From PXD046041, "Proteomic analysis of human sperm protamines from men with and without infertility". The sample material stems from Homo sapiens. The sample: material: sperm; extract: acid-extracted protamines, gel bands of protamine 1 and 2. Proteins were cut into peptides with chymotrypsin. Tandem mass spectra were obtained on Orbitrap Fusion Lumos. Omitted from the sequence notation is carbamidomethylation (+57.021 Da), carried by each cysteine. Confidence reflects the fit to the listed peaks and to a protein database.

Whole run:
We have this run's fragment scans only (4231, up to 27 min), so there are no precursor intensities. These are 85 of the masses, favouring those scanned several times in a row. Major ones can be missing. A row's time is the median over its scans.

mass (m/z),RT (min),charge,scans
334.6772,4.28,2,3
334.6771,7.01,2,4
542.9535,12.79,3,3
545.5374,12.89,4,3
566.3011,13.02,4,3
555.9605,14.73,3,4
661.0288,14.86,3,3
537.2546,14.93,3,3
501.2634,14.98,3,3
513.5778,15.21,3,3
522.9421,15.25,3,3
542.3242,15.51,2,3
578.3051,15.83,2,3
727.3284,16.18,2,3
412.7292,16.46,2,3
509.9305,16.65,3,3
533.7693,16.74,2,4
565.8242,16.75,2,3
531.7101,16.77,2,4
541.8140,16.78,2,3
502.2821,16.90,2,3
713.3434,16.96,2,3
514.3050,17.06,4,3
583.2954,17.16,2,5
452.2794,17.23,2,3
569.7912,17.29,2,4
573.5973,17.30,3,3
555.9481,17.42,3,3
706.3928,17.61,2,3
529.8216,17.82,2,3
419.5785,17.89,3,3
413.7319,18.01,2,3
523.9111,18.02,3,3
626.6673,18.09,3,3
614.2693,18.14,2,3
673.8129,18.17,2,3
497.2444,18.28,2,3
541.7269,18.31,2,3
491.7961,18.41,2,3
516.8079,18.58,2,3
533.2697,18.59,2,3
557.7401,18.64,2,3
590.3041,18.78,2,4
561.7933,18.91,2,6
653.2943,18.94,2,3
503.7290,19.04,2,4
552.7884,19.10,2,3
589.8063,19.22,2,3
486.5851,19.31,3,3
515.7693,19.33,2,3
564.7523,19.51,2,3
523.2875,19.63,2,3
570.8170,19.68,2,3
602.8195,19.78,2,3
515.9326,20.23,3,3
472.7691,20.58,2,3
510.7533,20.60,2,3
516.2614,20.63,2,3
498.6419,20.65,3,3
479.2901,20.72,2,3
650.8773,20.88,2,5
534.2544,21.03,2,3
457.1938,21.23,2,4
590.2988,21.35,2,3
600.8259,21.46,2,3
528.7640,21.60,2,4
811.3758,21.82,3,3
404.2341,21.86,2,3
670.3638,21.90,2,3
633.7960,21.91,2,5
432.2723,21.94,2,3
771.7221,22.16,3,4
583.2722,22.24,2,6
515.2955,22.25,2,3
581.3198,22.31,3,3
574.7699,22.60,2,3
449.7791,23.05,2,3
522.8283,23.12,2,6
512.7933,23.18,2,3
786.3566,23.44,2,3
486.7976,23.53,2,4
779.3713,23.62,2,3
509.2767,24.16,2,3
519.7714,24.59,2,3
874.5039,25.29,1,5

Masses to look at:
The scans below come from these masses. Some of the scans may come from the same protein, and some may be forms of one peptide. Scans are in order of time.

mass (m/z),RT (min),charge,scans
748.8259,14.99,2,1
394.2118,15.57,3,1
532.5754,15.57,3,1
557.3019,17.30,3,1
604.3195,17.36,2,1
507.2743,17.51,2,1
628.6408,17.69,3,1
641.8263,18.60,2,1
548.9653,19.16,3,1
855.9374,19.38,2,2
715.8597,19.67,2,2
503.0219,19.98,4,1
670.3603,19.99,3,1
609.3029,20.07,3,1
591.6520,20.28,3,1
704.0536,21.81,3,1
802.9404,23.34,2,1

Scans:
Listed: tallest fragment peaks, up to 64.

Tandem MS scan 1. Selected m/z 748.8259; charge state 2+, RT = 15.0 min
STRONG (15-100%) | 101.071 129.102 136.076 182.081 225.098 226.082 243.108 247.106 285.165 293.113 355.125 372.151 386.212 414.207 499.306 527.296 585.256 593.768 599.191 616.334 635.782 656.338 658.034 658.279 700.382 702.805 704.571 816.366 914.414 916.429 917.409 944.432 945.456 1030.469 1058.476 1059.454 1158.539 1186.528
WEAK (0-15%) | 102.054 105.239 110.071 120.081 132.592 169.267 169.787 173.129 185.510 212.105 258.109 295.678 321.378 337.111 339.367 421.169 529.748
Top hit: RQEIECQNQEY
Match probability: 0.99
Peaks accounted for: 101.071: Q immonium, 102.054: E immonium, 136.076: Y immonium, 182.081: y1, 243.108: int. QN, 258.109: int. QE, 285.165: b2, 293.113: y2-H2O, 372.151: int. NQE, 386.212: a3, 414.207: b3, 421.169: y3-H2O, 527.296: b4, 529.748: b8^2, 585.256: b9-NH3^2, 593.768: b9^2, 656.338: b5, 658.279: b10^2, 816.366: b6, 916.429: a7, 944.432: b7, 1030.469: a8, 1058.476: b8, 1158.539: a9, 1186.528: b9

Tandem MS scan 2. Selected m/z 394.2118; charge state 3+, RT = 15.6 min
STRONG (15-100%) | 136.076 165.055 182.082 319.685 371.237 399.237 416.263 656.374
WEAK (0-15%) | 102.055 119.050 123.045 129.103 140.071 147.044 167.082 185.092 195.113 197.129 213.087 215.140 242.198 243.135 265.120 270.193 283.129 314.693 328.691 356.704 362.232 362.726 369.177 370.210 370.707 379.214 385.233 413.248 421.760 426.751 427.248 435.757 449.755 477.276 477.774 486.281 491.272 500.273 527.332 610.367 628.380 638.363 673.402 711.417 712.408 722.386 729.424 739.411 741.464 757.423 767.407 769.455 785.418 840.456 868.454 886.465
Top hit: RLEKEIETY
Match probability: 0.99
Peaks accounted for: 102.055: E immonium, 136.076: Y immonium, 182.082: y1, 215.140: int. LE-CO, 242.198: a2, 243.135: int. LE, 265.120: y2-H2O, 270.193: b2, 283.129: y2, 319.685: b5-H2O^2, 328.691: b5^2, 371.237: a3, 385.233: b6^2, 399.237: b3, 449.755: b7^2, 491.272: b8-H2O^2, 500.273: int. LEKE, 527.332: b4, 628.380: a5, 638.363: b5-H2O, 656.374: b5, 741.464: a6, 769.455: b6

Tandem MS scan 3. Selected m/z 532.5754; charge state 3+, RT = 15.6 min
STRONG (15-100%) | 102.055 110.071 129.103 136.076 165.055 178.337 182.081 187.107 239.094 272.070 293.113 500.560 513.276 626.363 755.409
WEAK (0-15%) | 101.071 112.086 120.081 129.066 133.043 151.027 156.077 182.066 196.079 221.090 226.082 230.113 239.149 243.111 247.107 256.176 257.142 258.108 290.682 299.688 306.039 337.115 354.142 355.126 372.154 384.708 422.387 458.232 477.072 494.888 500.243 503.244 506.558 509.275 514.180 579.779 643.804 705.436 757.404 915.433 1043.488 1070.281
Against scan 1, this peptide measures about 99.07 Da heavier. Shared peaks include scan 1's y1. Moved by the same mass: scan 1's b3 to 513.276 (b4 here), b4 to 626.363 (b5 here), b5 to 755.409 (b6 here), b6 to 915.433 (b7 here), b7 to 1043.488 (b8 here).
Top hit: VRQEIECQNQEY
Match probability: 0.99
Peaks accounted for: 101.071: Q immonium, 102.055: E immonium, 112.086: R-NH3 immonium, 120.081: b2-NH3^2, 133.043: C(cam) immonium, 136.076: Y immonium, 182.081: y1, 230.113: int. QE-CO, 239.149: b2-NH3, 256.176: b2, 257.142: b4^2, 258.108: int. QE, 293.113: y2-H2O, 354.142: int. NQE-H2O, 372.154: int. NQE, 513.276: b4, 626.363: b5, 755.409: b6, 915.433: b7, 1043.488: b8

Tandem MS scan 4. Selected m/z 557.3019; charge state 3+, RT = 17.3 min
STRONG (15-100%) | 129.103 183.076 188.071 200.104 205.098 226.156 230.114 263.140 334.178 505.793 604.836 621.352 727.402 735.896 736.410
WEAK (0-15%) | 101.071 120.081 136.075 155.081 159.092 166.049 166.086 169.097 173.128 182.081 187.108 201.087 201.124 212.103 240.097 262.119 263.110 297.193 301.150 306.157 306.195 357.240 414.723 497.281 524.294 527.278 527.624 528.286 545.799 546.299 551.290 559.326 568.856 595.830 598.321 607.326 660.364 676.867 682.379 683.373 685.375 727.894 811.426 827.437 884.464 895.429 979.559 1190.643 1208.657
Top hit: AQTQGPVKAETPKAPF
Match probability: 0.99
Peaks accounted for: 101.071: Q immonium, 120.081: F immonium, 166.086: y1, 183.076: b2-NH3, 200.104: b2, 263.140: y2, 297.193: int. PKA, 301.150: b3, 334.178: y3, 551.290: prec-H2O^3, 559.326: y5, 621.352: y12^2, 660.364: y6, 676.867: y13-NH3^2, 685.375: y13^2, 727.402: y14-NH3^2, 735.896: y14^2

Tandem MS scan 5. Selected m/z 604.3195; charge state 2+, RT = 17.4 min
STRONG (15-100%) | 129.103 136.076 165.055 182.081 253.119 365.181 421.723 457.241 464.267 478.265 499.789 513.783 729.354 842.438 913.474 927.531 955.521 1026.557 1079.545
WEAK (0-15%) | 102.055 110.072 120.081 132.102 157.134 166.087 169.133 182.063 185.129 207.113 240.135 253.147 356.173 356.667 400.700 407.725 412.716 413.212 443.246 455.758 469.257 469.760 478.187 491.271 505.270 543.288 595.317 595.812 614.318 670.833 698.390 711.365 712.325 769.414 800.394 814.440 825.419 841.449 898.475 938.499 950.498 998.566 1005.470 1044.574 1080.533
Top hit: KEERADLIAY
Match probability: 0.99
Peaks accounted for: 102.055: E immonium, 136.076: Y immonium, 157.134: int. IA-CO, 182.081: y1, 185.129: int. IA, 240.135: b2-H2O, 253.119: y2, 356.173: b6-H2O^2, 356.667: b6-NH3^2, 365.181: b6^2, 412.716: b7-H2O^2, 413.212: b7-NH3^2, 421.723: b7^2, 469.257: b8-H2O^2, 469.760: b8-H2O^2 13C, 478.265: b8^2, 505.270: b9-NH3^2, 513.783: b9^2, 543.288: b4, 595.317: prec-H2O^2, 595.812: prec-NH3^2, 712.325: b6-NH3, 729.354: b6, 814.440: a7, 825.419: b7-NH3, 842.438: b7, 927.531: a8, 938.499: b8-NH3, 950.498: y8, 955.521: b8, 998.566: a9, 1026.557: b9, 1079.545: y9

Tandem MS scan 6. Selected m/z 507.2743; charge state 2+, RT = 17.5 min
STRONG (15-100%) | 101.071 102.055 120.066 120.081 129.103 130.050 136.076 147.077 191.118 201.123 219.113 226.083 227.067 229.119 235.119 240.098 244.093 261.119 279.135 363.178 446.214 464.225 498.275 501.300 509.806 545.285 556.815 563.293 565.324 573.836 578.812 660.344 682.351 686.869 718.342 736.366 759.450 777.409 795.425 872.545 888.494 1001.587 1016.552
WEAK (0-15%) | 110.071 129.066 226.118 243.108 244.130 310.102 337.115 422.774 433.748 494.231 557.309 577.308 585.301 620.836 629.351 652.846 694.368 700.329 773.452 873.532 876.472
Top hit: AFLPHQTVT
Match probability: 0.99
Peaks accounted for: 101.071: Q immonium, 102.055: y1-H2O, 110.071: H immonium, 120.066: y1, 120.081: F immonium, 191.118: a2, 201.123: y2-H2O, 219.113: b2, 363.178: int. PHQ, 464.225: int. PHQT, 498.275: prec-H2O^2, 563.293: int. PHQTV, 585.301: y5, 682.351: y6, 694.368: b6, 777.409: b7-H2O, 795.425: b7, 876.472: b8-H2O

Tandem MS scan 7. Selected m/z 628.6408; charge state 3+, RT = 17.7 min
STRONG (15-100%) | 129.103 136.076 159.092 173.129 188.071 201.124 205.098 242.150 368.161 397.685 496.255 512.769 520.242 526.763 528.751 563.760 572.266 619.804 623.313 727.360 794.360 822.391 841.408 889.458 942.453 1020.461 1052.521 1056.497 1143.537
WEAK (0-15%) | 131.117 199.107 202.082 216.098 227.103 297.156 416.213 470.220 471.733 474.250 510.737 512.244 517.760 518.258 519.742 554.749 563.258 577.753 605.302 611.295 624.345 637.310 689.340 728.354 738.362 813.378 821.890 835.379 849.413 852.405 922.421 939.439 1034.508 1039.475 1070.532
Top hit: unknown

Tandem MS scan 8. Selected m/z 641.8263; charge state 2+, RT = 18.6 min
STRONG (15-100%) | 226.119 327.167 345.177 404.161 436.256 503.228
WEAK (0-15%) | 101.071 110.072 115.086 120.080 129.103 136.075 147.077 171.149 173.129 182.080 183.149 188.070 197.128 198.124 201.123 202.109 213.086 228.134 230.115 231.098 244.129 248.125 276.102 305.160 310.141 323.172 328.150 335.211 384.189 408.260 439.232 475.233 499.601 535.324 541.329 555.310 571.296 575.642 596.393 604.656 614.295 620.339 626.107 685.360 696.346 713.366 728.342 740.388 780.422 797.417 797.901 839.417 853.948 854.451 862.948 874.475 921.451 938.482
Top hit: M(ox)QQVPQPIPQT
Match probability: 0.99
Peaks accounted for: 101.071: Q immonium, 197.128: int. VP, 198.124: int. PQ-CO, 226.119: int. PQ, 228.134: int. QV, 230.115: y2-H2O, 231.098: y2-NH3, 248.125: y2, 276.102: b2, 323.172: int. PQP, 327.167: y3-H2O, 328.150: y3-NH3, 345.177: y3, 404.161: b3, 436.256: int. PQPI, 439.232: b4-CH4SO, 475.233: a4, 503.228: b4, 555.310: y5, 728.342: b6, 780.422: y7, 874.475: b8-CH4SO, 921.451: b8-NH3, 938.482: b8

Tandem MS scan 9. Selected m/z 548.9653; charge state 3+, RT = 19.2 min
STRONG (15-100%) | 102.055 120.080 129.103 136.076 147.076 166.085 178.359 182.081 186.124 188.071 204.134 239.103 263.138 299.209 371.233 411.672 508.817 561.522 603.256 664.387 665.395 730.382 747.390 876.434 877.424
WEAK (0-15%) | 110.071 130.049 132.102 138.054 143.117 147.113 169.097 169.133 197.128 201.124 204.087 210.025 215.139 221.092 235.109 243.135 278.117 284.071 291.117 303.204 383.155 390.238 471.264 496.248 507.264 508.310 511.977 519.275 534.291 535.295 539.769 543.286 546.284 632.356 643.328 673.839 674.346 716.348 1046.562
Top hit: GKLGKDAVEDLESVGK
Match probability: 0.99
Peaks accounted for: 102.055: E immonium, 129.103: y1-H2O, 147.113: y1, 169.097: b2-NH3, 186.124: b2, 204.134: y2, 299.209: b3, 303.204: y3, 390.238: y4, 507.264: b10^2, 519.275: y5, 543.286: prec-NH3^3, 632.356: y6, 673.839: y13^2, 674.346: y13^2 13C, 730.382: y14^2, 747.390: y7, 876.434: y8

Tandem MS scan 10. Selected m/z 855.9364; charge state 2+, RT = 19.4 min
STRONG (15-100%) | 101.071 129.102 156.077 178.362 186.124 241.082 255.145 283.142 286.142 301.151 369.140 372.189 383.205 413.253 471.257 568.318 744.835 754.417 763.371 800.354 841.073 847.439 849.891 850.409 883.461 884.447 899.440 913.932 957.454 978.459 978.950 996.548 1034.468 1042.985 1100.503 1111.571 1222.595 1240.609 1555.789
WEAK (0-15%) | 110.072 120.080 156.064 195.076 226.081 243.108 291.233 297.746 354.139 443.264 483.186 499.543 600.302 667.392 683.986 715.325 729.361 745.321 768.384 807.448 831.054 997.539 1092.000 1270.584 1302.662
Top hit: GKDAVEDLESVGKGAVH
Match probability: 0.99
Peaks accounted for: 110.072: H immonium, 156.077: y1, 186.124: b2, 255.145: y2, 283.142: b3-H2O, 286.142: int. DAV, 301.151: b3, 372.189: b4, 383.205: y4, 443.264: a5, 471.257: b5, 568.318: y6, 600.302: b6, 667.392: y7, 715.325: b7, 754.417: y8, 763.371: y15^2, 883.461: y9, 957.454: b9, 996.548: y10, 1111.571: y11, 1222.595: y12-H2O, 1240.609: y12, 1555.789: b16

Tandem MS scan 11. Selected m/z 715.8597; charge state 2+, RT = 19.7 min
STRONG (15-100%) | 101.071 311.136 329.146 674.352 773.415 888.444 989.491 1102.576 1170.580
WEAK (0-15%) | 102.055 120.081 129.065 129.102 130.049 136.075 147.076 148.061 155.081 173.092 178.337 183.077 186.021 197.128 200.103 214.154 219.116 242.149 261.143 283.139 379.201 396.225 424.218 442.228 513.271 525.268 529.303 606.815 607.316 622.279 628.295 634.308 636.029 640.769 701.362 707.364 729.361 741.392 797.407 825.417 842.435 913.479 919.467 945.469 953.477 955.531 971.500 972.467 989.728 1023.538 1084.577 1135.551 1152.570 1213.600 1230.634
Top hit: EAQITDVRQEIE
Match probability: 0.99
Peaks accounted for: 101.071: Q immonium, 102.055: a1, 130.049: y1-H2O, 148.061: y1, 173.092: a2, 183.077: b2-H2O, 200.103: int. AQ, 214.154: int. QI-CO, 242.149: int. QI, 261.143: y2, 311.136: b3-H2O, 329.146: b3, 424.218: b4-H2O, 442.228: b4, 525.268: b5-H2O, 606.815: y10-H2O^2, 607.316: y10-H2O^2 13C, 674.352: y5, 773.415: y6, 888.444: y7, 913.479: b8, 972.467: y8-NH3, 989.491: y8, 1102.576: y9, 1152.570: b10-H2O, 1170.580: b10, 1213.600: y10-NH3, 1230.634: y10

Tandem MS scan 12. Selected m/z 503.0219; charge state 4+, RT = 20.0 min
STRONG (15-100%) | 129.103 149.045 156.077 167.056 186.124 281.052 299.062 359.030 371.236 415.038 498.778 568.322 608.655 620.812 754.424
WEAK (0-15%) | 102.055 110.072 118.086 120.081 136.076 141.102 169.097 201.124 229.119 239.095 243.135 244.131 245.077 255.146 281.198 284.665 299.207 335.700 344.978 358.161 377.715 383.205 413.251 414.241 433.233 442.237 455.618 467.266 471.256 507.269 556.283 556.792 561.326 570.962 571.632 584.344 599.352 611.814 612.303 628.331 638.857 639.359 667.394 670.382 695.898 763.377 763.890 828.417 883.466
Compared with scan 10, this peptide measures about 298.20 Da heavier. Recurring here: that scan's y1, y2, y4, y6, y7, y8, y9 and y15^2. Shifted by that mass: scan 10's b3 to 599.352 (b6 here).
Top hit: GKLGKDAVEDLESVGKGAVH
Match probability: 0.99
Peaks accounted for: 102.055: E immonium, 110.072: H immonium, 141.102: b3-H2O^2, 156.077: y1, 169.097: b2-NH3, 186.124: b2, 201.124: int. VE-CO, 229.119: int. VE, 243.135: int. LE, 244.131: int. KD, 245.077: int. ED, 255.146: y2, 281.198: b3-H2O, 284.665: y6^2, 299.207: b3, 335.700: b7^2, 358.161: int. EDL, 377.715: y8^2, 383.205: y4, 433.233: y9-H2O^2, 442.237: y9^2, 498.778: y10^2, 507.269: b10^2, 568.322: y6, 570.962: y17^3, 599.352: b6, 608.655: y18^3, 611.814: y12-H2O^2, 612.303: y12-NH3^2, 620.812: y12^2, 628.331: b12^2, 667.394: y7, 754.424: y8, 763.377: y15^2, 883.466: y9

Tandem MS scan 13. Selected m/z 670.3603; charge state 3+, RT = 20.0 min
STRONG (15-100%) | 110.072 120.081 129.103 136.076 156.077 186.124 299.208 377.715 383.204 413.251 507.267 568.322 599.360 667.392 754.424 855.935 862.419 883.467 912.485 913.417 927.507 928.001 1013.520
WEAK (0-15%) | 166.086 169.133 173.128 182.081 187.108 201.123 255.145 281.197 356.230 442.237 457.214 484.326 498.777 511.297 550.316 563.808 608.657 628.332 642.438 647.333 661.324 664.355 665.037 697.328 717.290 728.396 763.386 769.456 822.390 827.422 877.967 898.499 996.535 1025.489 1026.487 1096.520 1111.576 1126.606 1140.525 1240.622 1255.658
Same neutral mass as scan 12, at another charge and at about the same time. Recurring here: that scan's y7, y8, y8^2, y9, y9^2, y10^2, y15^2 and y18^3.
Top hit: GKLGKDAVEDLESVGKGAVH
Match probability: 0.99
Peaks accounted for: 110.072: H immonium, 156.077: y1, 186.124: b2, 187.108: int. SV, 255.145: y2, 281.197: b3-H2O, 299.208: b3, 356.230: b4, 377.715: y8^2, 383.204: y4, 442.237: y9^2, 484.326: b5, 498.777: y10^2, 507.267: b10^2, 511.297: y5, 563.808: b11^2, 568.322: y6, 599.360: b6, 608.657: y18^3, 628.332: b12^2, 664.355: prec-H2O^3, 667.392: y7, 754.424: y8, 763.386: y15^2, 769.456: b8, 827.422: y16^2, 855.935: y17^2, 877.967: b18^2, 883.467: y9, 898.499: b9, 912.485: y18^2, 927.507: b19^2, 928.001: b19^2 13C, 996.535: y10, 1013.520: b10, 1111.576: y11, 1126.606: b11, 1240.622: y12, 1255.658: b12

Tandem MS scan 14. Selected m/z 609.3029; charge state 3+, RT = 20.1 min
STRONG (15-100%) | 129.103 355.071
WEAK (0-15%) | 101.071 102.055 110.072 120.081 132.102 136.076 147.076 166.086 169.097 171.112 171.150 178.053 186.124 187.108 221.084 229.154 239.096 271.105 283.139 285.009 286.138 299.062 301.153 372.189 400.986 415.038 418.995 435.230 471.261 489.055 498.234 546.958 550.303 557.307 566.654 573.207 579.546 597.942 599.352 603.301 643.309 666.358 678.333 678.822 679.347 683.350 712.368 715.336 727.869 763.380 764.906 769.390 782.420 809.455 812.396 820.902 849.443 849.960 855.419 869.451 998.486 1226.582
Relative to scan 10, the neutral mass is about 115.03 Da heavier. Shared peaks include scan 10's b2, b3, b4, b5 and b7. Shifted by that mass: scan 10's y1 to 271.105 (y2 here), y4 to 498.234 (y5 here), y6 to 683.350 (y7 here), y7 to 782.420 (y8 here), y8 to 869.451 (y9 here).
Top hit: GKDAVEDLESVGKGAVHD
Match probability: 0.99
Peaks accounted for: 102.055: E immonium, 110.072: H immonium, 169.097: b2-NH3, 186.124: b2, 271.105: y2, 283.139: b3-H2O, 301.153: b3, 372.189: b4, 435.230: y9^2, 471.261: b5, 498.234: y5, 603.301: prec-H2O^3, 678.333: y13^2, 683.350: y7, 715.336: b7, 727.869: y14^2, 763.380: y15^2, 769.390: b16-H2O^2, 782.420: y8, 812.396: y16-NH3^2, 820.902: y16^2, 869.451: y9, 998.486: y10

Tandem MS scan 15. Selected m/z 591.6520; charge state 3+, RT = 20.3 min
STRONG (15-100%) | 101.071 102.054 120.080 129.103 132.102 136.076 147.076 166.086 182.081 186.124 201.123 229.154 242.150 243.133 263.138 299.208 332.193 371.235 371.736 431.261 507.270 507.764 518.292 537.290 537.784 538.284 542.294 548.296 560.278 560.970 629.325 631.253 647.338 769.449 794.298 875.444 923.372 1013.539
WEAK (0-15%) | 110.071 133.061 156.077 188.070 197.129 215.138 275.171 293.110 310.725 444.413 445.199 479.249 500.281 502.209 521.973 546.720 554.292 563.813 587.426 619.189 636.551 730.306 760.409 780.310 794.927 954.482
Compared with scan 9, the neutral mass is about 128.06 Da heavier. Recurring here: that scan's b2, b3 and b10^2. Shifted by that mass: that scan's y1 to 275.171 (y3 here), y2 to 332.193 (y4 here), y3 to 431.261 (y5 here), y4 to 518.292 (y6 here), y5 to 647.338 (y7 here).
Top hit: GKLGKDAVEDLESVGKGA
Match probability: 0.99
Peaks accounted for: 102.054: E immonium, 147.076: y2, 186.124: b2, 275.171: y3, 299.208: b3, 332.193: y4, 431.261: y5, 500.281: y6-H2O, 507.270: b10^2, 518.292: y6, 563.813: b11^2, 629.325: y7-H2O, 647.338: y7, 760.409: y8, 769.449: b8, 875.444: y9, 1013.539: b10

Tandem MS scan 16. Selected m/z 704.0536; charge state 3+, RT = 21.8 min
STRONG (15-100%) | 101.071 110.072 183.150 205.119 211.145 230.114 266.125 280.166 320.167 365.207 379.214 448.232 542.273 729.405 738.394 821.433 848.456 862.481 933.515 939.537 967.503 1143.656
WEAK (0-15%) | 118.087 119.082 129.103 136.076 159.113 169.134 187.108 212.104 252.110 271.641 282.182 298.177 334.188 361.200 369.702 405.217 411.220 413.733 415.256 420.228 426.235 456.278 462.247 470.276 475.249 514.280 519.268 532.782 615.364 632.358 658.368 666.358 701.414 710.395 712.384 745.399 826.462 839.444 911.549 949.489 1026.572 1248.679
Top hit: HQIYPVTQPLAPVHNPISV
Match probability: 0.99
Peaks accounted for: 101.071: Q immonium, 110.072: H immonium, 118.087: y1, 136.076: Y immonium, 183.150: int. PL-CO, 187.108: y2-H2O, 205.119: y2, 211.145: int. PL, 212.104: int. NP, 230.114: int. TQ, 252.110: int. HN, 266.125: b2, 271.641: b4^2, 280.166: int. PVT-H2O, 282.182: int. PLA, 298.177: int. PVT, 320.167: b5^2, 334.188: int. PVH, 361.200: b3-H2O, 369.702: b6^2, 379.214: b3, 405.217: int. QIY, 411.220: b7-H2O^2, 415.256: y4, 420.228: b7^2, 426.235: int. PVTQ, 448.232: int. PVHN, 462.247: int. HNPI, 475.249: b8-H2O^2, 514.280: a4, 532.782: b9^2, 542.273: b4, 615.364: int. PLAPVH, 658.368: y18^3, 666.358: y6, 738.394: b6, 821.433: b7-H2O, 839.444: b7, 848.456: b15^2, 862.481: y8, 933.515: y9, 949.489: b8-H2O, 967.503: b8, 1143.656: y11, 1248.679: b11

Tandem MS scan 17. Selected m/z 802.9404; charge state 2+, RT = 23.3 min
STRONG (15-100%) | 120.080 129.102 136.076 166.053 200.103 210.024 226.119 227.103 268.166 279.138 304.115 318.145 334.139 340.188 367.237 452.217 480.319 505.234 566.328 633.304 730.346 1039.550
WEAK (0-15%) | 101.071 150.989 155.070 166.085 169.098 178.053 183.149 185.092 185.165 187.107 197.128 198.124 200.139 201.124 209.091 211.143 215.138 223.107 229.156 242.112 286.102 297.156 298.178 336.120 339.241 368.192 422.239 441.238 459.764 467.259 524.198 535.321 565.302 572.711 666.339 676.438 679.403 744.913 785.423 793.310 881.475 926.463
Top hit: AQPAVVLPVPQPEIM(ox)
Match probability: 0.99
Peaks accounted for: 101.071: Q immonium, 166.053: y1, 200.103: b2, 215.138: y2-CH4SO, 268.166: int. PAV, 279.138: y2, 297.156: b3, 340.188: int. PEI, 368.192: b4, 422.239: int. PVPQ, 452.217: int. PQPE, 467.259: b5, 480.319: int. PAVVL, 505.234: y4, 566.328: b6, 633.304: y5, 679.403: b7, 730.346: y6, 926.463: y8, 1039.550: y9

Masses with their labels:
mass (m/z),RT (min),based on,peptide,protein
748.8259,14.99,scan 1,RQEIECQNQEY,"KRT9 (or a close relative), a contaminant"
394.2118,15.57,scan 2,RLEKEIETY,"KRT9 (or a close relative), a contaminant"
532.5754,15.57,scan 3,VRQEIECQNQEY,"KRT9 (or a close relative), a contaminant"
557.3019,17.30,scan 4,AQTQGPVKAETPKAPF,IQCN
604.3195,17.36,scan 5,KEERADLIAY,CYCS
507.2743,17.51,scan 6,AFLPHQTVT,IQCN
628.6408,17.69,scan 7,unlabelled,-
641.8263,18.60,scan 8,M(ox)QQVPQPIPQT,CSN2
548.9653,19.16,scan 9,GKLGKDAVEDLESVGK,"DCD, a contaminant"
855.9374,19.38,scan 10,GKDAVEDLESVGKGAVH,"DCD, a contaminant"
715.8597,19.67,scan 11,EAQITDVRQEIE,"KRT9 (or a close relative), a contaminant"
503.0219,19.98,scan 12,GKLGKDAVEDLESVGKGAVH,"DCD, a contaminant"
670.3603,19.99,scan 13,GKLGKDAVEDLESVGKGAVH,"DCD, a contaminant"
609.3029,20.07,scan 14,GKDAVEDLESVGKGAVHD,"DCD, a contaminant"
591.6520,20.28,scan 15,GKLGKDAVEDLESVGKGA,"DCD, a contaminant"
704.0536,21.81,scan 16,HQIYPVTQPLAPVHNPISV,CSN2
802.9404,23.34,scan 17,AQPAVVLPVPQPEIM(ox),CSN2

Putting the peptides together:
- Scans 1, 2, 3 and 11: 4 peptides of Keratin, type I cytoskeletal 9 (KRT9, P35527), a common contaminant. These scans cover residues 420-437 and 446-454 of its 623 residues.
- Scans 4 and 6: 2 peptides of IQ domain-containing protein N (IQCN, Q9H0B3). These scans cover residues 236-244 and 312-327 of its 1180 residues.
- Scans 8, 16 and 17: 3 peptides of Beta-casein (CSN2, P05814). These scans cover residues 85-99, 150-160 and 208-226 of its 226 residues.
- Scans 9, 10, 12, 13, 14 and 15: 5 peptides of Dermcidin (DCD, P81605), a common contaminant. These scans cover residues 81-101 of its 110 residues.